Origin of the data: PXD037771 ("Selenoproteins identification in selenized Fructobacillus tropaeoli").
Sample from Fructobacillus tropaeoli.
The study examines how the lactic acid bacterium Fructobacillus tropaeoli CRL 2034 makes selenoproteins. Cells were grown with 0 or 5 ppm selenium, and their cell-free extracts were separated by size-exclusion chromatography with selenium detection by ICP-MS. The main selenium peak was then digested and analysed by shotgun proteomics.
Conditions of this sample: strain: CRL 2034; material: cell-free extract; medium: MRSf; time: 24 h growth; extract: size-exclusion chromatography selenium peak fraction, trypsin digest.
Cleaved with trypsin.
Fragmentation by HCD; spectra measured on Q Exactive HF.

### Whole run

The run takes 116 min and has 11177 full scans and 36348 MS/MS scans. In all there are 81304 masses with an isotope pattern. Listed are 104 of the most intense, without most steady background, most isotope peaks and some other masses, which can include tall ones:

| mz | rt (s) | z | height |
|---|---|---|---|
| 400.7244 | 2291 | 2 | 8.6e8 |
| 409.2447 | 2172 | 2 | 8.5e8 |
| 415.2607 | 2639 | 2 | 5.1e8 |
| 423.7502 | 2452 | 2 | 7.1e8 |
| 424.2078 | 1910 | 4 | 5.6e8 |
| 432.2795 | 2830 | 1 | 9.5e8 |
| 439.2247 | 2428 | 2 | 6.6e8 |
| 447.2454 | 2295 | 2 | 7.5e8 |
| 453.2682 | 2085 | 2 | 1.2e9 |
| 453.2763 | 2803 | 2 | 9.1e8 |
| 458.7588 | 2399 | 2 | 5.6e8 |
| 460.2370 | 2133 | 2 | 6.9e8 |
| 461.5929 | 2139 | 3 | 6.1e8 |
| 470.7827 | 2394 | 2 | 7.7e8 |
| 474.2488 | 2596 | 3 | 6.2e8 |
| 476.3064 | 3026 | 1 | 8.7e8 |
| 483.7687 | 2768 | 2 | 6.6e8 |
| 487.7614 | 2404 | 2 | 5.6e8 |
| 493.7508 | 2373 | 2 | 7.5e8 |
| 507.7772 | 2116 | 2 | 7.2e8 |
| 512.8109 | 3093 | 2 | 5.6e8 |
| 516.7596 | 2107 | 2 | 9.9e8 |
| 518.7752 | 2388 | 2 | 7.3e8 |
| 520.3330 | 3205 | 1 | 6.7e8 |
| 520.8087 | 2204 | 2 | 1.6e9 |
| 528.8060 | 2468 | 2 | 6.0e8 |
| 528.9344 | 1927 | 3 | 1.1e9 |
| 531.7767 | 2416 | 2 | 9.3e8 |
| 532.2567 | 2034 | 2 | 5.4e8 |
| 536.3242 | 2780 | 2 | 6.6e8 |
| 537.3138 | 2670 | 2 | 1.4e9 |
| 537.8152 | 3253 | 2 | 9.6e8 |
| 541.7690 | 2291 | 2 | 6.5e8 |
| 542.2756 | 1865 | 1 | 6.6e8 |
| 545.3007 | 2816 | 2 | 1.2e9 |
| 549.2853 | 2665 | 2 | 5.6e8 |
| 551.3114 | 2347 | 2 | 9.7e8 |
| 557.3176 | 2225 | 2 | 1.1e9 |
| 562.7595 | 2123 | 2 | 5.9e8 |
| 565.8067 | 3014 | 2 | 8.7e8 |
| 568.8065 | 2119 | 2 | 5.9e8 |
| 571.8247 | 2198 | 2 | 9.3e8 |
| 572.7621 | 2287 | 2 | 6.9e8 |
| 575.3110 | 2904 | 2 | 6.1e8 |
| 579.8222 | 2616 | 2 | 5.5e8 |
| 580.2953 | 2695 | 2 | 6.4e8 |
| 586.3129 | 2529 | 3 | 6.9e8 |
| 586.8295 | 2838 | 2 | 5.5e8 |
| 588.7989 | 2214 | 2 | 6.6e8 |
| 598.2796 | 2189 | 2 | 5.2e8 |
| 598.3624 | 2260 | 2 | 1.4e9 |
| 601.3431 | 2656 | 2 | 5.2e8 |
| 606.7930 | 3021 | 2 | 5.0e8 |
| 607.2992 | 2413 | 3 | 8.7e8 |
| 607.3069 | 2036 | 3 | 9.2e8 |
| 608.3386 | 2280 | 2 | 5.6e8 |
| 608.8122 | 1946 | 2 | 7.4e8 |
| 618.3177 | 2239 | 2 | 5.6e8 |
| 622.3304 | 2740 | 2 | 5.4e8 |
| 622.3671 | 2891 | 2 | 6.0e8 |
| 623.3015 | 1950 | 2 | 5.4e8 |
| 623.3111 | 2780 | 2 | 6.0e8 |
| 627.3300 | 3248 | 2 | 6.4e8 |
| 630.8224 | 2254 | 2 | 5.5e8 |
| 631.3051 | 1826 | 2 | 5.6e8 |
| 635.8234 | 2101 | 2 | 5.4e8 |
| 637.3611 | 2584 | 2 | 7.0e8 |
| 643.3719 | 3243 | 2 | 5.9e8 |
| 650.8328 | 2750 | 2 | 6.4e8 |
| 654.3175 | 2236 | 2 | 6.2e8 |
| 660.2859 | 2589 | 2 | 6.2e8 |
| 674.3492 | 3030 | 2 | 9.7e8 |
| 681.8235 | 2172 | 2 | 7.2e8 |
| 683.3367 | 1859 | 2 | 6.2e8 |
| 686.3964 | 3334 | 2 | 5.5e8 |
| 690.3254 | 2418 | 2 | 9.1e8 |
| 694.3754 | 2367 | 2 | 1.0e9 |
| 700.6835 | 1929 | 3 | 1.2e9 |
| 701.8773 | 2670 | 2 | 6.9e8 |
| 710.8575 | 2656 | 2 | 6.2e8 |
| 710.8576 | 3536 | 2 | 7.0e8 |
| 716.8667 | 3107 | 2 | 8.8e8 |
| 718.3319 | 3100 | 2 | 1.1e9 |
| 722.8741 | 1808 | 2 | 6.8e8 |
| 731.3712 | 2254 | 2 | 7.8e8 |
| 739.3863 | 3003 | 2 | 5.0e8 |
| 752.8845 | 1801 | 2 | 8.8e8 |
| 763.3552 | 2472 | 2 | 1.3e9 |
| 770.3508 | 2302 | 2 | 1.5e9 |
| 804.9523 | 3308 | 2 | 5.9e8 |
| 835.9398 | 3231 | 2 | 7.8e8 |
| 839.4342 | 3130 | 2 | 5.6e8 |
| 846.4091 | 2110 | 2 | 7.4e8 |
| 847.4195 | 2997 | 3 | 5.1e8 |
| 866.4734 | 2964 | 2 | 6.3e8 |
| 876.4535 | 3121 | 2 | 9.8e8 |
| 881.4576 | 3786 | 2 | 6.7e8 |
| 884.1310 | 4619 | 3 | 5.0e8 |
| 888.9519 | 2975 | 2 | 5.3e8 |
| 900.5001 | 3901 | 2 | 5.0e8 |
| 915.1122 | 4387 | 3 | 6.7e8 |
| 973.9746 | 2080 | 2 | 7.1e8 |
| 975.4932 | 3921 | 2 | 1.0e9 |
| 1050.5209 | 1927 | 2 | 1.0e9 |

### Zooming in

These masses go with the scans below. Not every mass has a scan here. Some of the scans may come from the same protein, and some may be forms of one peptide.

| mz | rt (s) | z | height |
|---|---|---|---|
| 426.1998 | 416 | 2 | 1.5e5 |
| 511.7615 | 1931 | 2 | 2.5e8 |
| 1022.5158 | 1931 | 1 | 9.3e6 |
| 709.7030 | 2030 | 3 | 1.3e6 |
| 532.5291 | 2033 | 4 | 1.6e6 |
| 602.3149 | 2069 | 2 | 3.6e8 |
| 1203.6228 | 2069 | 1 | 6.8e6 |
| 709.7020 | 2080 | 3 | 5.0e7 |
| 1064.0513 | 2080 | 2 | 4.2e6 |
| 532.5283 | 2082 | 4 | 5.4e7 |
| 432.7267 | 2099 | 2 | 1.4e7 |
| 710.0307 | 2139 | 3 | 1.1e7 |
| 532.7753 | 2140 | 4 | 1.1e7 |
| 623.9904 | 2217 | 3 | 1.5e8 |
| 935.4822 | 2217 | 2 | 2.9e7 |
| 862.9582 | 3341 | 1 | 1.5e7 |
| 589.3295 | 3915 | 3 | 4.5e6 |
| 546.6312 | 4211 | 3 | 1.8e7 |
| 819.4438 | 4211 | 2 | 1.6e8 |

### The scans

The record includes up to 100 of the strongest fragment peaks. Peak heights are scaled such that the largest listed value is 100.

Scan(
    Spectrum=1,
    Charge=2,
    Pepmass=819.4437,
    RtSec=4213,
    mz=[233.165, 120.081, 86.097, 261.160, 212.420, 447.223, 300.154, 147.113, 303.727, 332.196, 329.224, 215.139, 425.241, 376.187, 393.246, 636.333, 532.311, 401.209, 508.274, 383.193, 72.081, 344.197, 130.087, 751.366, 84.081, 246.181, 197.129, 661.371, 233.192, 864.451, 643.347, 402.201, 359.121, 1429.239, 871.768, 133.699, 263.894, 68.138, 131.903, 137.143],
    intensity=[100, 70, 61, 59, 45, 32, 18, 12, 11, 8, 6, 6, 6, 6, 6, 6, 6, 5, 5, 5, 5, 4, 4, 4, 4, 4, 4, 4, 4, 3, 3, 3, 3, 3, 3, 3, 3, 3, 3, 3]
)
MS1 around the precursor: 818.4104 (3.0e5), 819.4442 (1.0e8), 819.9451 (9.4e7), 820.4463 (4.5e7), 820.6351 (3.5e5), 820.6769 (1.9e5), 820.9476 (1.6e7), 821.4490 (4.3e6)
Annotated peaks: 72.081 (Imm-V), 84.081 (Imm-K-NH3), 86.097 (Imm-L/I), 120.081 (Imm-F), 130.087 (y1-NH3), 147.113 (y1), 197.129 (int IT-H2O), 215.139 (int IT), 233.165 (a2), 246.181 (y2), 261.160 (b2), 300.154 (int LAD), 332.196 (b3), 359.121 (int DQD), 393.246 (y3), 447.223 (b4), 508.274 (y4), 636.333 (y5), 643.347 (b6-H2O), 751.366 (y6), 864.451 (y7)
Ranking:
* FLADITLLDQDFVK: 99%

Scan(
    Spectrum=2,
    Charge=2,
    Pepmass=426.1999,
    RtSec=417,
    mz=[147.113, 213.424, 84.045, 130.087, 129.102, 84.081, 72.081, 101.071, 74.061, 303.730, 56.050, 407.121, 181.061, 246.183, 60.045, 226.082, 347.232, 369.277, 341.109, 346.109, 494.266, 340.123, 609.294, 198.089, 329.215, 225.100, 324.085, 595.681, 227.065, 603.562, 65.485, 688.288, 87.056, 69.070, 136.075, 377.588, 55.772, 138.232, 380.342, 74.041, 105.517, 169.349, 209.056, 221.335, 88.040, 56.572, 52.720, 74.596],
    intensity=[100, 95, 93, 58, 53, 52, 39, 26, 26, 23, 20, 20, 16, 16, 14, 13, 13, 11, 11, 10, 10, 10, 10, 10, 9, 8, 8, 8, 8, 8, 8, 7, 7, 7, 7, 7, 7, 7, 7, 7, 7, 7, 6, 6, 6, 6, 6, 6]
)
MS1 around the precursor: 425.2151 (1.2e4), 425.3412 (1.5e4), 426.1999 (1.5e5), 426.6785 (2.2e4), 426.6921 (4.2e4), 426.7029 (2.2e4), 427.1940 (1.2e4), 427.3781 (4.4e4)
Annotated peaks: 72.081 (Imm-V), 74.061 (Imm-T), 84.045 (Imm-Q-NH3), 84.081 (Imm-K-NH3), 87.056 (Imm-N), 88.040 (Imm-D), 101.071 (a1), 129.102 (y1-H2O), 130.087 (y1-NH3), 147.113 (y1), 225.100 (b2-H2O), 226.082 (b2-NH3), 246.183 (y2), 329.215 (y3-H2O), 340.123 (b3-H2O), 341.109 (b3-NH3), 347.232 (y3), 494.266 (y4), 609.294 (y5)
Ranking:
* QNDM[Oxidation]TVK: 99%

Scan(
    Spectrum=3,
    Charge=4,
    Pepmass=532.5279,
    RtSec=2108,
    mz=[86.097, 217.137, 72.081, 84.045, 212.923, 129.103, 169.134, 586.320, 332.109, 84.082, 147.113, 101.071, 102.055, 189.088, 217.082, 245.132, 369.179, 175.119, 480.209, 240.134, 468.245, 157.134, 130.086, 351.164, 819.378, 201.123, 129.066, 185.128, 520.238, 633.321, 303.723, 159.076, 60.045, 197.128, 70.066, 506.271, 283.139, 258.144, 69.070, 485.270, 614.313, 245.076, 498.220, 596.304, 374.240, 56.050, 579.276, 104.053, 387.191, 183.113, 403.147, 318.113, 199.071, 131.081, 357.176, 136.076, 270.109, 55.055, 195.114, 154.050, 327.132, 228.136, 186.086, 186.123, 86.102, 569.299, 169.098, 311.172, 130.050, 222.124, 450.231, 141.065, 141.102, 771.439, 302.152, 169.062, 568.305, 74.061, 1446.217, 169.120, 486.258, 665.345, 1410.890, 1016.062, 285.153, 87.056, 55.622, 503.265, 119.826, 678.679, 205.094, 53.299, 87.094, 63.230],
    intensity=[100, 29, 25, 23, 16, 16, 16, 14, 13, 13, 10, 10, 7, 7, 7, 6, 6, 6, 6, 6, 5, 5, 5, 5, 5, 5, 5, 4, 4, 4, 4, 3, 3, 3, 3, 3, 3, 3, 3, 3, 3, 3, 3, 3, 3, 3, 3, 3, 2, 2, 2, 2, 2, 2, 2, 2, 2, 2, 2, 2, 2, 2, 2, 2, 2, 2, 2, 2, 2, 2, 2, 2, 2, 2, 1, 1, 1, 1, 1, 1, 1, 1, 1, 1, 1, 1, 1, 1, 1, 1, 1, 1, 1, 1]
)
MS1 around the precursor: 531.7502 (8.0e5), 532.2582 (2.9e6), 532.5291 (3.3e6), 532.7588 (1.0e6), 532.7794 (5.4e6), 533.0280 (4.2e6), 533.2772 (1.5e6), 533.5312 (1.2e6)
Annotated peaks: 60.045 (Imm-S), 70.066 (Imm-P), 72.081 (Imm-V), 74.061 (y1++), 84.045 (Imm-E-H2O), 84.082 (Imm-K-NH3), 86.097 (Imm-L/I), 87.056 (Imm-N), 101.071 (Imm-Q), 102.055 (a1), 129.103 (y1-H2O), 130.086 (y1-NH3), 131.081 (int AS-CO), 141.065 (int AS-H2O), 147.113 (y1), 157.134 (int LA-CO), 159.076 (int AS), 185.128 (int LA), 186.123 (int GK), 189.088 (int SE-CO), 199.071 (int SE-H2O), 217.082 (int SE), 228.136 (int VQ), 240.134 (b2-H2O), 245.076 (int ED), 245.132 (y4++), 258.144 (b2), 285.153 (y5-NH3++), 327.132 (int PDN), 332.109 (int SED), 357.176 (int EVQ), 369.179 (b3-H2O), 374.240 (y3), 387.191 (b3), 403.147 (int ASED), 468.245 (b4-H2O), 485.270 (int KEVQ), 486.258 (b4), 568.305 (y5-H2O), 569.299 (y5-NH3), 586.320 (y5), 596.304 (b5-H2O), 614.313 (b5), 665.345 (y12++), 771.439 (y7)
Ranking:
* EKEVQLASEDLNGKPDNIK: 99%

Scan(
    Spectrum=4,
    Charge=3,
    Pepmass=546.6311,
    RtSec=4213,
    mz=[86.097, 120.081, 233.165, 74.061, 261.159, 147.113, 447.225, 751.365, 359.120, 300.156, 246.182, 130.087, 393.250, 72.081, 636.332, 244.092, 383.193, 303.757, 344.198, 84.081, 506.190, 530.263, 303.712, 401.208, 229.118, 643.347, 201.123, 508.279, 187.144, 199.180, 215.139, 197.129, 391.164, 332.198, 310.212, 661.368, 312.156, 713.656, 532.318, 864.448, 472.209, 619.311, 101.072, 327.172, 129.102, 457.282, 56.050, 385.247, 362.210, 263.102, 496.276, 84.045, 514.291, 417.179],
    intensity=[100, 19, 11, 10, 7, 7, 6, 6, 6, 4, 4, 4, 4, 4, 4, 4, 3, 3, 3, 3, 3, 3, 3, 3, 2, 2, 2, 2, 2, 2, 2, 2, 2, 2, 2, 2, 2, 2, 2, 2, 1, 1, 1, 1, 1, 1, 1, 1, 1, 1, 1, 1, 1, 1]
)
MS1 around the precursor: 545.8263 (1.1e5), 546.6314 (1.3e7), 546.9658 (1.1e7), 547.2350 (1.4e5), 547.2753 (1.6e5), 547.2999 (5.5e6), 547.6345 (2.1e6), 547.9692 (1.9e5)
Same neutral mass as scan 1, in a different charge state and at about the same time. Recurring here: that scan's b4, y1, y2, y3, y4, y5, y6 and y7.
Annotated peaks: 72.081 (Imm-V), 74.061 (y1++), 84.045 (Imm-Q-NH3), 84.081 (Imm-K-NH3), 86.097 (Imm-L/I), 101.072 (Imm-Q), 120.081 (Imm-F), 129.102 (y1-H2O), 130.087 (y1-NH3), 147.113 (y1), 187.144 (int IT-CO), 197.129 (y3++), 201.123 (int DI-CO), 215.139 (int IT), 229.118 (int DI), 233.165 (a2), 244.092 (int DQ), 246.182 (y2), 261.159 (b2), 263.102 (int DF), 300.156 (int LAD), 332.198 (b3), 359.120 (int DQD), 391.164 (int QDF), 393.250 (y3), 447.225 (b4), 506.190 (int DQDF), 508.279 (y4), 619.311 (y5-NH3), 636.332 (y5), 643.347 (b6-H2O), 751.365 (y6), 864.448 (y7)
Ranking:
* FLADITLLDQDFVK: 99%

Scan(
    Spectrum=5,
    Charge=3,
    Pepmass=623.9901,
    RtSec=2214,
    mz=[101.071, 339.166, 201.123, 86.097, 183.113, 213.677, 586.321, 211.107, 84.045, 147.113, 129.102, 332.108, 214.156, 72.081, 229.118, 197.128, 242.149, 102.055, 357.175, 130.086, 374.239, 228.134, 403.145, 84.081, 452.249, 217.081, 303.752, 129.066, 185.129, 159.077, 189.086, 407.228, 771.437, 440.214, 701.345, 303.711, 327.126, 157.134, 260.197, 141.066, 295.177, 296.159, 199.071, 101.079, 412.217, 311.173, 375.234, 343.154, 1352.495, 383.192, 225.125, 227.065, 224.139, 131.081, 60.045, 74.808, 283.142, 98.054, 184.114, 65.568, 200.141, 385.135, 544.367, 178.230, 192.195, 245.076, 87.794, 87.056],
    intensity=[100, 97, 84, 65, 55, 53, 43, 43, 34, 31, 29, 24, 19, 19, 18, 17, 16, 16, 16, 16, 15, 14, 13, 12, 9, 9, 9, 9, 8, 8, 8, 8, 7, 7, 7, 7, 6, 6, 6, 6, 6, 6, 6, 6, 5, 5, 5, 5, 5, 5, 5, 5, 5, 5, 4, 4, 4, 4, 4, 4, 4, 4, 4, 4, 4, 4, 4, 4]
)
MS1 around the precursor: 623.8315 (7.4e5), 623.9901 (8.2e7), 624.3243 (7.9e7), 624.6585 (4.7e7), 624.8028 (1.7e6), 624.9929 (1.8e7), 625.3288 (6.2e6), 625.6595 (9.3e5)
Against scan 3, the neutral mass is about 257.13 Da lighter. Recurring here: scan 3's y1, y3, y5 and y7. Moved by the same mass: that scan's b4 to 229.118 (b2 here), b5 to 357.175 (b3 here).
Annotated peaks: 60.045 (Imm-S), 72.081 (Imm-V), 84.045 (Imm-E-H2O), 84.081 (Imm-K-NH3), 86.097 (Imm-L/I), 87.056 (Imm-N), 101.071 (Imm-Q), 102.055 (a1), 129.102 (y1-H2O), 130.086 (y1-NH3), 131.081 (int AS-CO), 141.066 (int AS-H2O), 147.113 (y1), 157.134 (int LA-CO), 159.077 (int AS), 185.129 (int LA), 189.086 (int SE-CO), 199.071 (int SE-H2O), 200.141 (int VQ-CO), 201.123 (a2), 211.107 (b2-H2O), 214.156 (int QL-CO), 217.081 (int SE), 227.065 (int ED-H2O), 228.134 (int VQ), 229.118 (b2), 242.149 (int QL), 245.076 (int ED), 260.197 (y2), 332.108 (int SED), 339.166 (b3-H2O), 357.175 (b3), 374.239 (y3), 403.145 (int ASED), 440.214 (int PDNI), 452.249 (b4-H2O), 586.321 (y5), 771.437 (y7)
Ranking:
* EVQLASEDLNGKPDNIK: 90%

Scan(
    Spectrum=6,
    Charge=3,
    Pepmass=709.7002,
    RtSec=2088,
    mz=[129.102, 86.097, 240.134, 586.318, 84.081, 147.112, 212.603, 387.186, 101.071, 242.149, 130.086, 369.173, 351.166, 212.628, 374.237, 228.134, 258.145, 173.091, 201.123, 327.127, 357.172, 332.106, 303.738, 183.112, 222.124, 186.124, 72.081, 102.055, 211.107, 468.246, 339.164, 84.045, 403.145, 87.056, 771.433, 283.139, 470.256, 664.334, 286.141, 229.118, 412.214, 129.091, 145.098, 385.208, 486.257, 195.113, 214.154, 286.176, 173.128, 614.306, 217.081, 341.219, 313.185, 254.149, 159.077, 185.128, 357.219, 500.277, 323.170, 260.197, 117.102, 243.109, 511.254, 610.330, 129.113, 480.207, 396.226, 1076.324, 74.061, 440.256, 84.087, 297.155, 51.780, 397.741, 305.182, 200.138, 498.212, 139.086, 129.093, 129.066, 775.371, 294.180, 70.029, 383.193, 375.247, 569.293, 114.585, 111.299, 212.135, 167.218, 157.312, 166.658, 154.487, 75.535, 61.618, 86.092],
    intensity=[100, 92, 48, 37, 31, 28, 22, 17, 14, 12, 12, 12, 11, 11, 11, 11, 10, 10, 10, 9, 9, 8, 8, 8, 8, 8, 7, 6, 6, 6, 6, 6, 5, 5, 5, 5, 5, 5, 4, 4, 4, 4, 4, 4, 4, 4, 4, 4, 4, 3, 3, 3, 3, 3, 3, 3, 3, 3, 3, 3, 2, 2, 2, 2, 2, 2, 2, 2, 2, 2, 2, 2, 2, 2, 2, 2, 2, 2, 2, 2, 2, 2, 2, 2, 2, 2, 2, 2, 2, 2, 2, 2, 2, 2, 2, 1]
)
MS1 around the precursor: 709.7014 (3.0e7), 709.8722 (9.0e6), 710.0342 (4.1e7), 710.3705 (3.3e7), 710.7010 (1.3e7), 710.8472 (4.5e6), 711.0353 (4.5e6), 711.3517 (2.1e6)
The same neutral mass as scan 3, at another charge and at about the same time. Shared peaks include scan 3's b3, b4, b5, y1, y1++, y3, y5 and y7.
Annotated peaks: 72.081 (Imm-V), 74.061 (y1++), 84.045 (Imm-E-H2O), 84.081 (Imm-K-NH3), 86.097 (Imm-L/I), 87.056 (Imm-N), 101.071 (Imm-Q), 102.055 (a1), 129.102 (y1-H2O), 130.086 (y1-NH3), 147.112 (y1), 240.134 (b2-H2O), 258.145 (b2), 260.197 (y2), 313.185 (int QLA), 327.127 (int PDN), 332.106 (int SED), 341.219 (int VQL), 357.219 (y3-NH3), 369.173 (b3-H2O), 374.237 (y3), 387.186 (b3), 403.145 (int ASED), 468.246 (b4-H2O), 486.257 (b4), 569.293 (y5-NH3), 586.318 (y5), 614.306 (b5), 771.433 (y7)
Ranking:
* EKEVQLASEDLNGKPDNIK: 99%

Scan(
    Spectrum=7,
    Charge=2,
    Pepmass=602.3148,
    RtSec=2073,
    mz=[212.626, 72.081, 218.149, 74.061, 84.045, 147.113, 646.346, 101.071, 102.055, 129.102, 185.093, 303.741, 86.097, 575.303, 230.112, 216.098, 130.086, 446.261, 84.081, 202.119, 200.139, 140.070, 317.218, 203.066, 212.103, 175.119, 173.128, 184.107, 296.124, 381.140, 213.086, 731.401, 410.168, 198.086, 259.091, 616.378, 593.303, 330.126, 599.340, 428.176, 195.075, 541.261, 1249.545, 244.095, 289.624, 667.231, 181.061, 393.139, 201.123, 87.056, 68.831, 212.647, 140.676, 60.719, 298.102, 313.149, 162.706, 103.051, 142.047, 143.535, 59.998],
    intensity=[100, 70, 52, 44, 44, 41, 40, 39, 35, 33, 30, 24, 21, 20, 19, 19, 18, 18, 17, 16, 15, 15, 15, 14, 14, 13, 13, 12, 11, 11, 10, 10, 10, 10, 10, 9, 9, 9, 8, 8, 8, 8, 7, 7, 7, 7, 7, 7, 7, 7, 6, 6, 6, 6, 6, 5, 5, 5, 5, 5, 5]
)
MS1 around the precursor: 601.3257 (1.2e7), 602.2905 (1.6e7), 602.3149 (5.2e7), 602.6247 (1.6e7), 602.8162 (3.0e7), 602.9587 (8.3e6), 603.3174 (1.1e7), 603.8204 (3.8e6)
Annotated peaks: 72.081 (Imm-V), 74.061 (Imm-T), 84.045 (Imm-E-H2O), 84.081 (Imm-K-NH3), 86.097 (Imm-L/I), 87.056 (Imm-N), 101.071 (a1), 102.055 (Imm-E), 129.102 (y1-H2O), 130.086 (y1-NH3), 147.113 (y1), 198.086 (int TN-H2O), 200.139 (y2-H2O), 201.123 (y2-NH3), 202.119 (a2), 212.103 (b2-H2O), 213.086 (b2-NH3), 216.098 (int TN), 218.149 (y2), 230.112 (b2), 259.091 (int EE), 313.149 (b3-H2O), 317.218 (y3), 428.176 (b4-NH3), 446.261 (y4), 541.261 (b5-NH3), 575.303 (y5), 593.303 (precursor-H2O++), 646.346 (y6)
Ranking:
* QTTNLAEEVAK: 99%

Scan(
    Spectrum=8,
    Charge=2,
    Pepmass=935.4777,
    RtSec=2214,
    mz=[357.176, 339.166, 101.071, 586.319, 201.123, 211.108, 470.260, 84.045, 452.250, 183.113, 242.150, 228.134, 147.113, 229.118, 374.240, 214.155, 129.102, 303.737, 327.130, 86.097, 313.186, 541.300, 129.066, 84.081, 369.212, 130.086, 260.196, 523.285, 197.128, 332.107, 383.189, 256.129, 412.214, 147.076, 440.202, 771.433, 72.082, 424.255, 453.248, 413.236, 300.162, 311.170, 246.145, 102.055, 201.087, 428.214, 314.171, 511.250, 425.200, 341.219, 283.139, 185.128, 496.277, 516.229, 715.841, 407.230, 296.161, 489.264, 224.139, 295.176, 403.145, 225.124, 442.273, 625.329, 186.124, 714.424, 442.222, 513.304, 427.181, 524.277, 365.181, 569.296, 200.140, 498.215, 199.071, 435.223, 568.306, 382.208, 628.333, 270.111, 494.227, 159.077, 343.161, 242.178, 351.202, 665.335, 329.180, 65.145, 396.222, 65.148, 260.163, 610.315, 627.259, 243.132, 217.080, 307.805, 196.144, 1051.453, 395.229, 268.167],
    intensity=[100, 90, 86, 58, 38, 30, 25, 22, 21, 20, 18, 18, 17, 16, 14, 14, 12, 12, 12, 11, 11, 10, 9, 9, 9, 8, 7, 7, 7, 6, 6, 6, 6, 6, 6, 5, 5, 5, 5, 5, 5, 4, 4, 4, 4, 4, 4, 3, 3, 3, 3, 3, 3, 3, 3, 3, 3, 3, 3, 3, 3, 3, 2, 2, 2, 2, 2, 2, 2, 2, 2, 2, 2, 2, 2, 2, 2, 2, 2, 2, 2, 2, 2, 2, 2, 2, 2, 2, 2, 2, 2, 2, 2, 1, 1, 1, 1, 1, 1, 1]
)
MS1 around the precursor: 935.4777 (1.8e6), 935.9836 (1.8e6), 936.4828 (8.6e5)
Same neutral mass as scan 5, at another charge and at about the same time. Shared peaks include that scan's b2, b3, y1, y2, y3, y5 and y7.
Annotated peaks: 72.082 (Imm-V), 84.045 (Imm-E-H2O), 84.081 (Imm-K-NH3), 86.097 (Imm-L/I), 101.071 (Imm-Q), 102.055 (a1), 129.102 (y1-H2O), 130.086 (y1-NH3), 147.113 (y1), 159.077 (int AS), 185.128 (int LA), 186.124 (int GK), 199.071 (int SE-H2O), 200.140 (int VQ-CO), 201.123 (a2), 211.108 (b2-H2O), 214.155 (int QL-CO), 217.080 (int SE), 228.134 (int VQ), 229.118 (b2), 242.150 (int QL), 260.196 (y2), 313.186 (int QLA), 327.130 (int PDN), 329.180 (a3), 332.107 (int SED), 339.166 (b3-H2O), 341.219 (int VQL), 343.161 (int DLN), 357.176 (b3), 374.240 (y3), 403.145 (int ASED), 452.250 (b4-H2O), 470.260 (b4), 489.264 (y4), 513.304 (a5), 523.285 (b5-H2O), 524.277 (b5-NH3), 541.300 (b5), 568.306 (y5-H2O), 569.296 (y5-NH3), 586.319 (y5), 610.315 (b6-H2O), 628.333 (b6), 665.335 (y12++), 771.433 (y7)
Ranking:
* EVQLASEDLNGKPDNIK: 99%

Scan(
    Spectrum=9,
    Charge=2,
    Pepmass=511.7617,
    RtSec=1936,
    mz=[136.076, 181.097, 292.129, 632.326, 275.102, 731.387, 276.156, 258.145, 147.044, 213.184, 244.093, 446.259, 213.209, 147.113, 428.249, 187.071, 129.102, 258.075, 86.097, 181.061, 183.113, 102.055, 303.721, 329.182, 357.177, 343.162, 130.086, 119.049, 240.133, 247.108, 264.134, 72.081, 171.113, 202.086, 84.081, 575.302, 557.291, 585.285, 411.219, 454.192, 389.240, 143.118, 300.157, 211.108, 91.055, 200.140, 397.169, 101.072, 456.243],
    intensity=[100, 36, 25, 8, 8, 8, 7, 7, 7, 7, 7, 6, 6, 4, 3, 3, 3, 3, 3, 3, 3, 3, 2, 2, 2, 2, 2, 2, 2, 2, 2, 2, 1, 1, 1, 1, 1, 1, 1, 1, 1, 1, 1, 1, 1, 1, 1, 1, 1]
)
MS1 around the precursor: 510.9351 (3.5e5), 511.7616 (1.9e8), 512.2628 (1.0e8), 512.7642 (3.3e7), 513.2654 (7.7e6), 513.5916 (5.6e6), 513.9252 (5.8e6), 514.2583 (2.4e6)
Annotated peaks: 72.081 (Imm-V), 84.081 (Imm-K-NH3), 86.097 (Imm-L/I), 101.072 (Imm-Q), 102.055 (Imm-E), 129.102 (y1-H2O), 130.086 (y1-NH3), 136.076 (Imm-Y), 143.118 (int GI-CO), 147.113 (y1), 171.113 (int GI), 187.071 (int GE), 244.093 (int GEG), 258.145 (y2-H2O), 264.134 (a2), 275.102 (b2-NH3), 276.156 (y2), 292.129 (b2), 300.157 (int EGI), 343.162 (int VGEG), 357.177 (int GEGI), 389.240 (y3), 428.249 (y4-H2O), 446.259 (y4), 557.291 (y5-H2O), 575.302 (y5), 632.326 (y6), 731.387 (y7)
Ranking:
* YQVGEGIEK: 99%

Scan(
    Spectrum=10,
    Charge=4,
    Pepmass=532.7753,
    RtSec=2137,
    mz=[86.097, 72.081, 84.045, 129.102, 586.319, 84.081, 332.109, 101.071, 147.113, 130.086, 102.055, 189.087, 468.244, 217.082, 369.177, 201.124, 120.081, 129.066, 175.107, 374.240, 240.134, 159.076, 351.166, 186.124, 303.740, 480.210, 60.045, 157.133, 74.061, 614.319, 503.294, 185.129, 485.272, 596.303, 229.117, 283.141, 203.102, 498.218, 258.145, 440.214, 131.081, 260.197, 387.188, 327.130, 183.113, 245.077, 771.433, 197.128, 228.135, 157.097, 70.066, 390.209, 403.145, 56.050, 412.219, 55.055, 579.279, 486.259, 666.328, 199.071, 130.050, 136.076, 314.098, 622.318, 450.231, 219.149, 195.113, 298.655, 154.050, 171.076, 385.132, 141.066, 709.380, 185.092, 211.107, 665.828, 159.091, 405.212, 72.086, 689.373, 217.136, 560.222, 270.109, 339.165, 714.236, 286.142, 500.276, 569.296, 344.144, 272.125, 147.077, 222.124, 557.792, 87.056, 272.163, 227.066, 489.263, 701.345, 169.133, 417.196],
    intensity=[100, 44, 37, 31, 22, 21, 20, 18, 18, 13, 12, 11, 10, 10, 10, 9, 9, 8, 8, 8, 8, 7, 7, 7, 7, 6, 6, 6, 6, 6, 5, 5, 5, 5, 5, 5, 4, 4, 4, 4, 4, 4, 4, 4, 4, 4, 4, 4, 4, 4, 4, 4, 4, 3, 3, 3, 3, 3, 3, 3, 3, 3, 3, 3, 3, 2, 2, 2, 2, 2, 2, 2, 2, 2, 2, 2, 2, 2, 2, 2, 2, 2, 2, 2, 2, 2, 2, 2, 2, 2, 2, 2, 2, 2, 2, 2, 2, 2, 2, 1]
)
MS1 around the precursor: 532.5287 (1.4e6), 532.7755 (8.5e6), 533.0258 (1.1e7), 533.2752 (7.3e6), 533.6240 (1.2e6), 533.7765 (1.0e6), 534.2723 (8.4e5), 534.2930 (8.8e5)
Compared with scan 3, this peptide measures about 0.99 Da heavier. Shared peaks include that scan's b3, b4, b5, y1, y1++, y3, y5 and y7. Moved by the same mass, divided by the ion's charge: scan 3's y12++ to 665.828.
Annotated peaks: 60.045 (Imm-S), 70.066 (Imm-P), 72.081 (Imm-V), 74.061 (y1++), 84.045 (Imm-E-H2O), 84.081 (Imm-K-NH3), 86.097 (Imm-L/I), 87.056 (Imm-N), 101.071 (Imm-Q), 102.055 (a1), 129.102 (y1-H2O), 130.086 (y1-NH3), 131.081 (int AS-CO), 141.066 (int AS-H2O), 147.113 (y1), 157.133 (int LA-CO), 159.076 (int AS), 185.092 (b3-H2O++), 185.129 (int LA), 186.124 (int GK), 189.087 (int SE-CO), 199.071 (int SE-H2O), 201.124 (int EV-CO), 211.107 (int EV-H2O), 217.082 (int SE), 227.066 (int ED-H2O), 228.135 (int VQ), 229.117 (int EV), 240.134 (b2-H2O), 245.077 (int ED), 258.145 (b2), 260.197 (y2), 272.163 (int LAS), 286.142 (int LN[Deamidated]G), 298.655 (b5-H2O++), 314.098 (int SED-H2O), 327.130 (int PDN), 332.109 (int SED), 344.144 (int DLN[Deamidated]), 369.177 (b3-H2O), 374.240 (y3), 387.188 (b3), 403.145 (int ASED), 440.214 (int PDNI), 468.244 (b4-H2O), 485.272 (int KEVQ), 486.259 (b4), 489.263 (y4), 500.276 (y9++), 557.792 (y10++), 569.296 (y5-NH3), 586.319 (y5), 596.303 (b5-H2O), 614.319 (b5), 622.318 (y11++), 665.828 (y12++), 666.328 (y12++ isotope), 701.345 (y13++), 709.380 (b6-H2O), 771.433 (y7)
Ranking:
* EKEVQLASEDLN[Deamidated]GKPDNIK: 95%

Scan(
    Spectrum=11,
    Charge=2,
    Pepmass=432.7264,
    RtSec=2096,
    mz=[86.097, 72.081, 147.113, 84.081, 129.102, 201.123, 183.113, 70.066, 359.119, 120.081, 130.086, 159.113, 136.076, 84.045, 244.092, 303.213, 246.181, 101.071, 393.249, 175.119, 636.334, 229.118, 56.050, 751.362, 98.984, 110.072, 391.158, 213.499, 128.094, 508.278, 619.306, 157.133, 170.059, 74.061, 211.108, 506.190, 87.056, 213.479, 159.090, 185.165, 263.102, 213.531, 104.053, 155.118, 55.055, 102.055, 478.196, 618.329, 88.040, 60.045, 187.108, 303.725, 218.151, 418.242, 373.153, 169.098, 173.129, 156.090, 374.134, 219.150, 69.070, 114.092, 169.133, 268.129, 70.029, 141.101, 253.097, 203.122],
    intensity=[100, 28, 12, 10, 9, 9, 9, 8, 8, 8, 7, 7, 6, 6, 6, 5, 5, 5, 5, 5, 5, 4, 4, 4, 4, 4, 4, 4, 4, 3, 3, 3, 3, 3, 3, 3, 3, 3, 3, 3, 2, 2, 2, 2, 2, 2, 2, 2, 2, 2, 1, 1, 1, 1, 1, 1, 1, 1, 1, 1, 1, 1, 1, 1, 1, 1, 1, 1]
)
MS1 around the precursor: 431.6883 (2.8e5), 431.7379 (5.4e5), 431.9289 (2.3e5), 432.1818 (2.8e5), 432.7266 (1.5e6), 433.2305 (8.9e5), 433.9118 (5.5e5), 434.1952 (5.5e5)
Relative to scan 4, the neutral mass is about 773.43 Da lighter. Shared peaks include that scan's y1, y2, y3, y4, y5 and y6.
Annotated peaks: 72.081 (Imm-V), 84.045 (Imm-Q-NH3), 84.081 (Imm-K-NH3), 86.097 (Imm-L/I), 88.040 (Imm-D), 101.071 (Imm-Q), 120.081 (Imm-F), 129.102 (y1-H2O), 130.086 (y1-NH3), 147.113 (y1), 201.123 (a2), 211.108 (b2-H2O), 229.118 (b2), 244.092 (int DQ), 246.181 (y2), 263.102 (int DF), 359.119 (int DQD), 391.158 (int QDF), 393.249 (y3), 506.190 (int DQDF), 508.278 (y4), 618.329 (y5-H2O), 619.306 (y5-NH3), 636.334 (y5), 751.362 (y6)
Ranking:
* LDQDFVK: 99%

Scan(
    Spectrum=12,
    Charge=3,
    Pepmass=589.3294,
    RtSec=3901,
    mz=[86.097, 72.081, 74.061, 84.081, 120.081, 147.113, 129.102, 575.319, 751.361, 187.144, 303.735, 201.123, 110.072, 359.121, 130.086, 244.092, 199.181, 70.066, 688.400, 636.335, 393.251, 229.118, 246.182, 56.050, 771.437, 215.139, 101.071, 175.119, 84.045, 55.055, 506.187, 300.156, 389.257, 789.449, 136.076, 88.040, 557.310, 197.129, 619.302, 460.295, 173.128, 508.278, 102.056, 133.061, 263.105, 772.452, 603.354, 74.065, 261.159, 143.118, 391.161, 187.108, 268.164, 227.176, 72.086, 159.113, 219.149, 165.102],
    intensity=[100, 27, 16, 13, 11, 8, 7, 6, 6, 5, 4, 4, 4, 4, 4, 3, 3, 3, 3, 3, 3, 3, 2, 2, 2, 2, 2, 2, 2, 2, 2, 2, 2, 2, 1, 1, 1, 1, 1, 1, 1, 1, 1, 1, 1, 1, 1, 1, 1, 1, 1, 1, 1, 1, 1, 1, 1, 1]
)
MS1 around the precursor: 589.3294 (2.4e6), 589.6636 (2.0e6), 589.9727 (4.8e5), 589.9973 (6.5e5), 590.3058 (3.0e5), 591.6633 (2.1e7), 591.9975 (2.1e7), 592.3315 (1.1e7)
Against scan 1, this peptide measures about 128.09 Da heavier. Shared peaks include scan 1's y1, y2, y3, y4, y5 and y6. Shifted by that mass: scan 1's b2 to 389.257 (b3 here), b3 to 460.295 (b4 here), b4 to 575.319 (b5 here).
Annotated peaks: 72.081 (Imm-V), 74.061 (y1++), 84.045 (Imm-Q-NH3), 84.081 (Imm-K-NH3), 86.097 (Imm-L/I), 88.040 (Imm-D), 101.071 (Imm-Q), 120.081 (Imm-F), 129.102 (y1-H2O), 130.086 (y1-NH3), 147.113 (y1), 187.144 (int IT-CO), 197.129 (y3++), 199.181 (int LL-CO), 201.123 (int DI-CO), 215.139 (int IT), 227.176 (int LL), 229.118 (int DI), 244.092 (int DQ), 246.182 (y2), 261.159 (int FL), 263.105 (int DF), 300.156 (int LAD), 359.121 (int DQD), 389.257 (b3), 391.161 (int QDF), 393.251 (y3), 460.295 (b4), 506.187 (int DQDF), 508.278 (y4), 557.310 (b5-H2O), 575.319 (b5), 619.302 (y5-NH3), 636.335 (y5), 688.400 (b6), 751.361 (y6), 771.437 (b7-H2O), 789.449 (b7)
Ranking:
* KFLADITLLDQDFVK: 99%

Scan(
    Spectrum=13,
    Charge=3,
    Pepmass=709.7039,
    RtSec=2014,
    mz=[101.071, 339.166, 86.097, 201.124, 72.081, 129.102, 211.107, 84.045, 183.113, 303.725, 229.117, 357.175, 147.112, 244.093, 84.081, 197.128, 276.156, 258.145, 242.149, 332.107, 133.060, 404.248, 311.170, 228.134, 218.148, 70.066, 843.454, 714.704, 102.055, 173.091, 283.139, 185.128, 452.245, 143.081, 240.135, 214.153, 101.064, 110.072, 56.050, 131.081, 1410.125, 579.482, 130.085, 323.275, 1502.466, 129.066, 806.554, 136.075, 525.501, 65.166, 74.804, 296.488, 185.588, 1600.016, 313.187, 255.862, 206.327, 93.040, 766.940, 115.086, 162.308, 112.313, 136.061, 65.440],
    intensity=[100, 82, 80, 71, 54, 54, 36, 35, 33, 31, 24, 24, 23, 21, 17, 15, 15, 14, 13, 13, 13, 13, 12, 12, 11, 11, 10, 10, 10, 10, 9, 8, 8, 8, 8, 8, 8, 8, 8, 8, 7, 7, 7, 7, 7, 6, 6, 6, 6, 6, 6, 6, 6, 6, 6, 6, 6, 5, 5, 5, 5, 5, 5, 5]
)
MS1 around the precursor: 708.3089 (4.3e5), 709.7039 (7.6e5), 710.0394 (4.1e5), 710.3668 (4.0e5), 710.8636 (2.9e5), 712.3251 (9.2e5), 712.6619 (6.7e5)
Against scan 5, this peptide measures about 257.14 Da heavier. Recurring here: scan 5's b2, b3 and y1. Shifted by that mass: that scan's y5 to 843.454 (y7 here).
Annotated peaks: 70.066 (Imm-P), 72.081 (Imm-V), 84.045 (Imm-E-H2O), 84.081 (Imm-K-NH3), 86.097 (Imm-L/I), 101.071 (Imm-Q), 102.055 (a1), 129.102 (y1-H2O), 130.085 (y1-NH3), 147.112 (y1), 185.128 (int LA), 201.124 (a2), 211.107 (b2-H2O), 214.153 (int QL-CO), 228.134 (int VQ), 229.117 (b2), 242.149 (int QL), 258.145 (y2-H2O), 276.156 (y2), 313.187 (int QLA), 332.107 (int SED), 339.166 (b3-H2O), 357.175 (b3), 404.248 (y3), 452.245 (b4-H2O), 843.454 (y7)
Ranking:
* EVQLASEDLNGKPDNIKEK: 90%

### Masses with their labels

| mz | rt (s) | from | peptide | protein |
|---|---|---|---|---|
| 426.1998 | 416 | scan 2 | QNDM[Oxidation]TVK | tsf |
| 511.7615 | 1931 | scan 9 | YQVGEGIEK | tsf |
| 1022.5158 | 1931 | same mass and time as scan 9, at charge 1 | YQVGEGIEK | tsf |
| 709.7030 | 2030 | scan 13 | EVQLASEDLNGKPDNIKEK | tsf |
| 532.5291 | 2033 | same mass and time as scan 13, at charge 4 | EVQLASEDLNGKPDNIKEK | tsf |
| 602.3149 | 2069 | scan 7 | QTTNLAEEVAK | tsf |
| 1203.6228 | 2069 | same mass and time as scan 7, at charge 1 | QTTNLAEEVAK | tsf |
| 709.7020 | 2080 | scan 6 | EKEVQLASEDLNGKPDNIK | tsf |
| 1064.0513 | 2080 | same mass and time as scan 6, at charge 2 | EKEVQLASEDLNGKPDNIK | tsf |
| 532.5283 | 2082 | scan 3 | EKEVQLASEDLNGKPDNIK | tsf |
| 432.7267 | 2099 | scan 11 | LDQDFVK | tsf |
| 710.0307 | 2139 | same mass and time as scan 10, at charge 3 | EKEVQLASEDLN[Deamidated]GKPDNIK | tsf |
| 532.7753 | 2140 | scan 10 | EKEVQLASEDLN[Deamidated]GKPDNIK | tsf |
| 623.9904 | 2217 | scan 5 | EVQLASEDLNGKPDNIK | tsf |
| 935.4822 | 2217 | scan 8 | EVQLASEDLNGKPDNIK | tsf |
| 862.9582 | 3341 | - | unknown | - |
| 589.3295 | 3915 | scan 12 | KFLADITLLDQDFVK | tsf |
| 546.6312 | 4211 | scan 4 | FLADITLLDQDFVK | tsf |
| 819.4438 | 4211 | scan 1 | FLADITLLDQDFVK | tsf |

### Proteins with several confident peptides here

- Scans 1, 2, 3, 4, 5, 6, 7, 8, 9, 10, 11, 12 and 13: 9 peptides of Elongation factor Ts (tsf, A0A3F3GZQ5). These scans cover residues 206-226, 234-248, 260-266 and 271-290 of its 294 residues.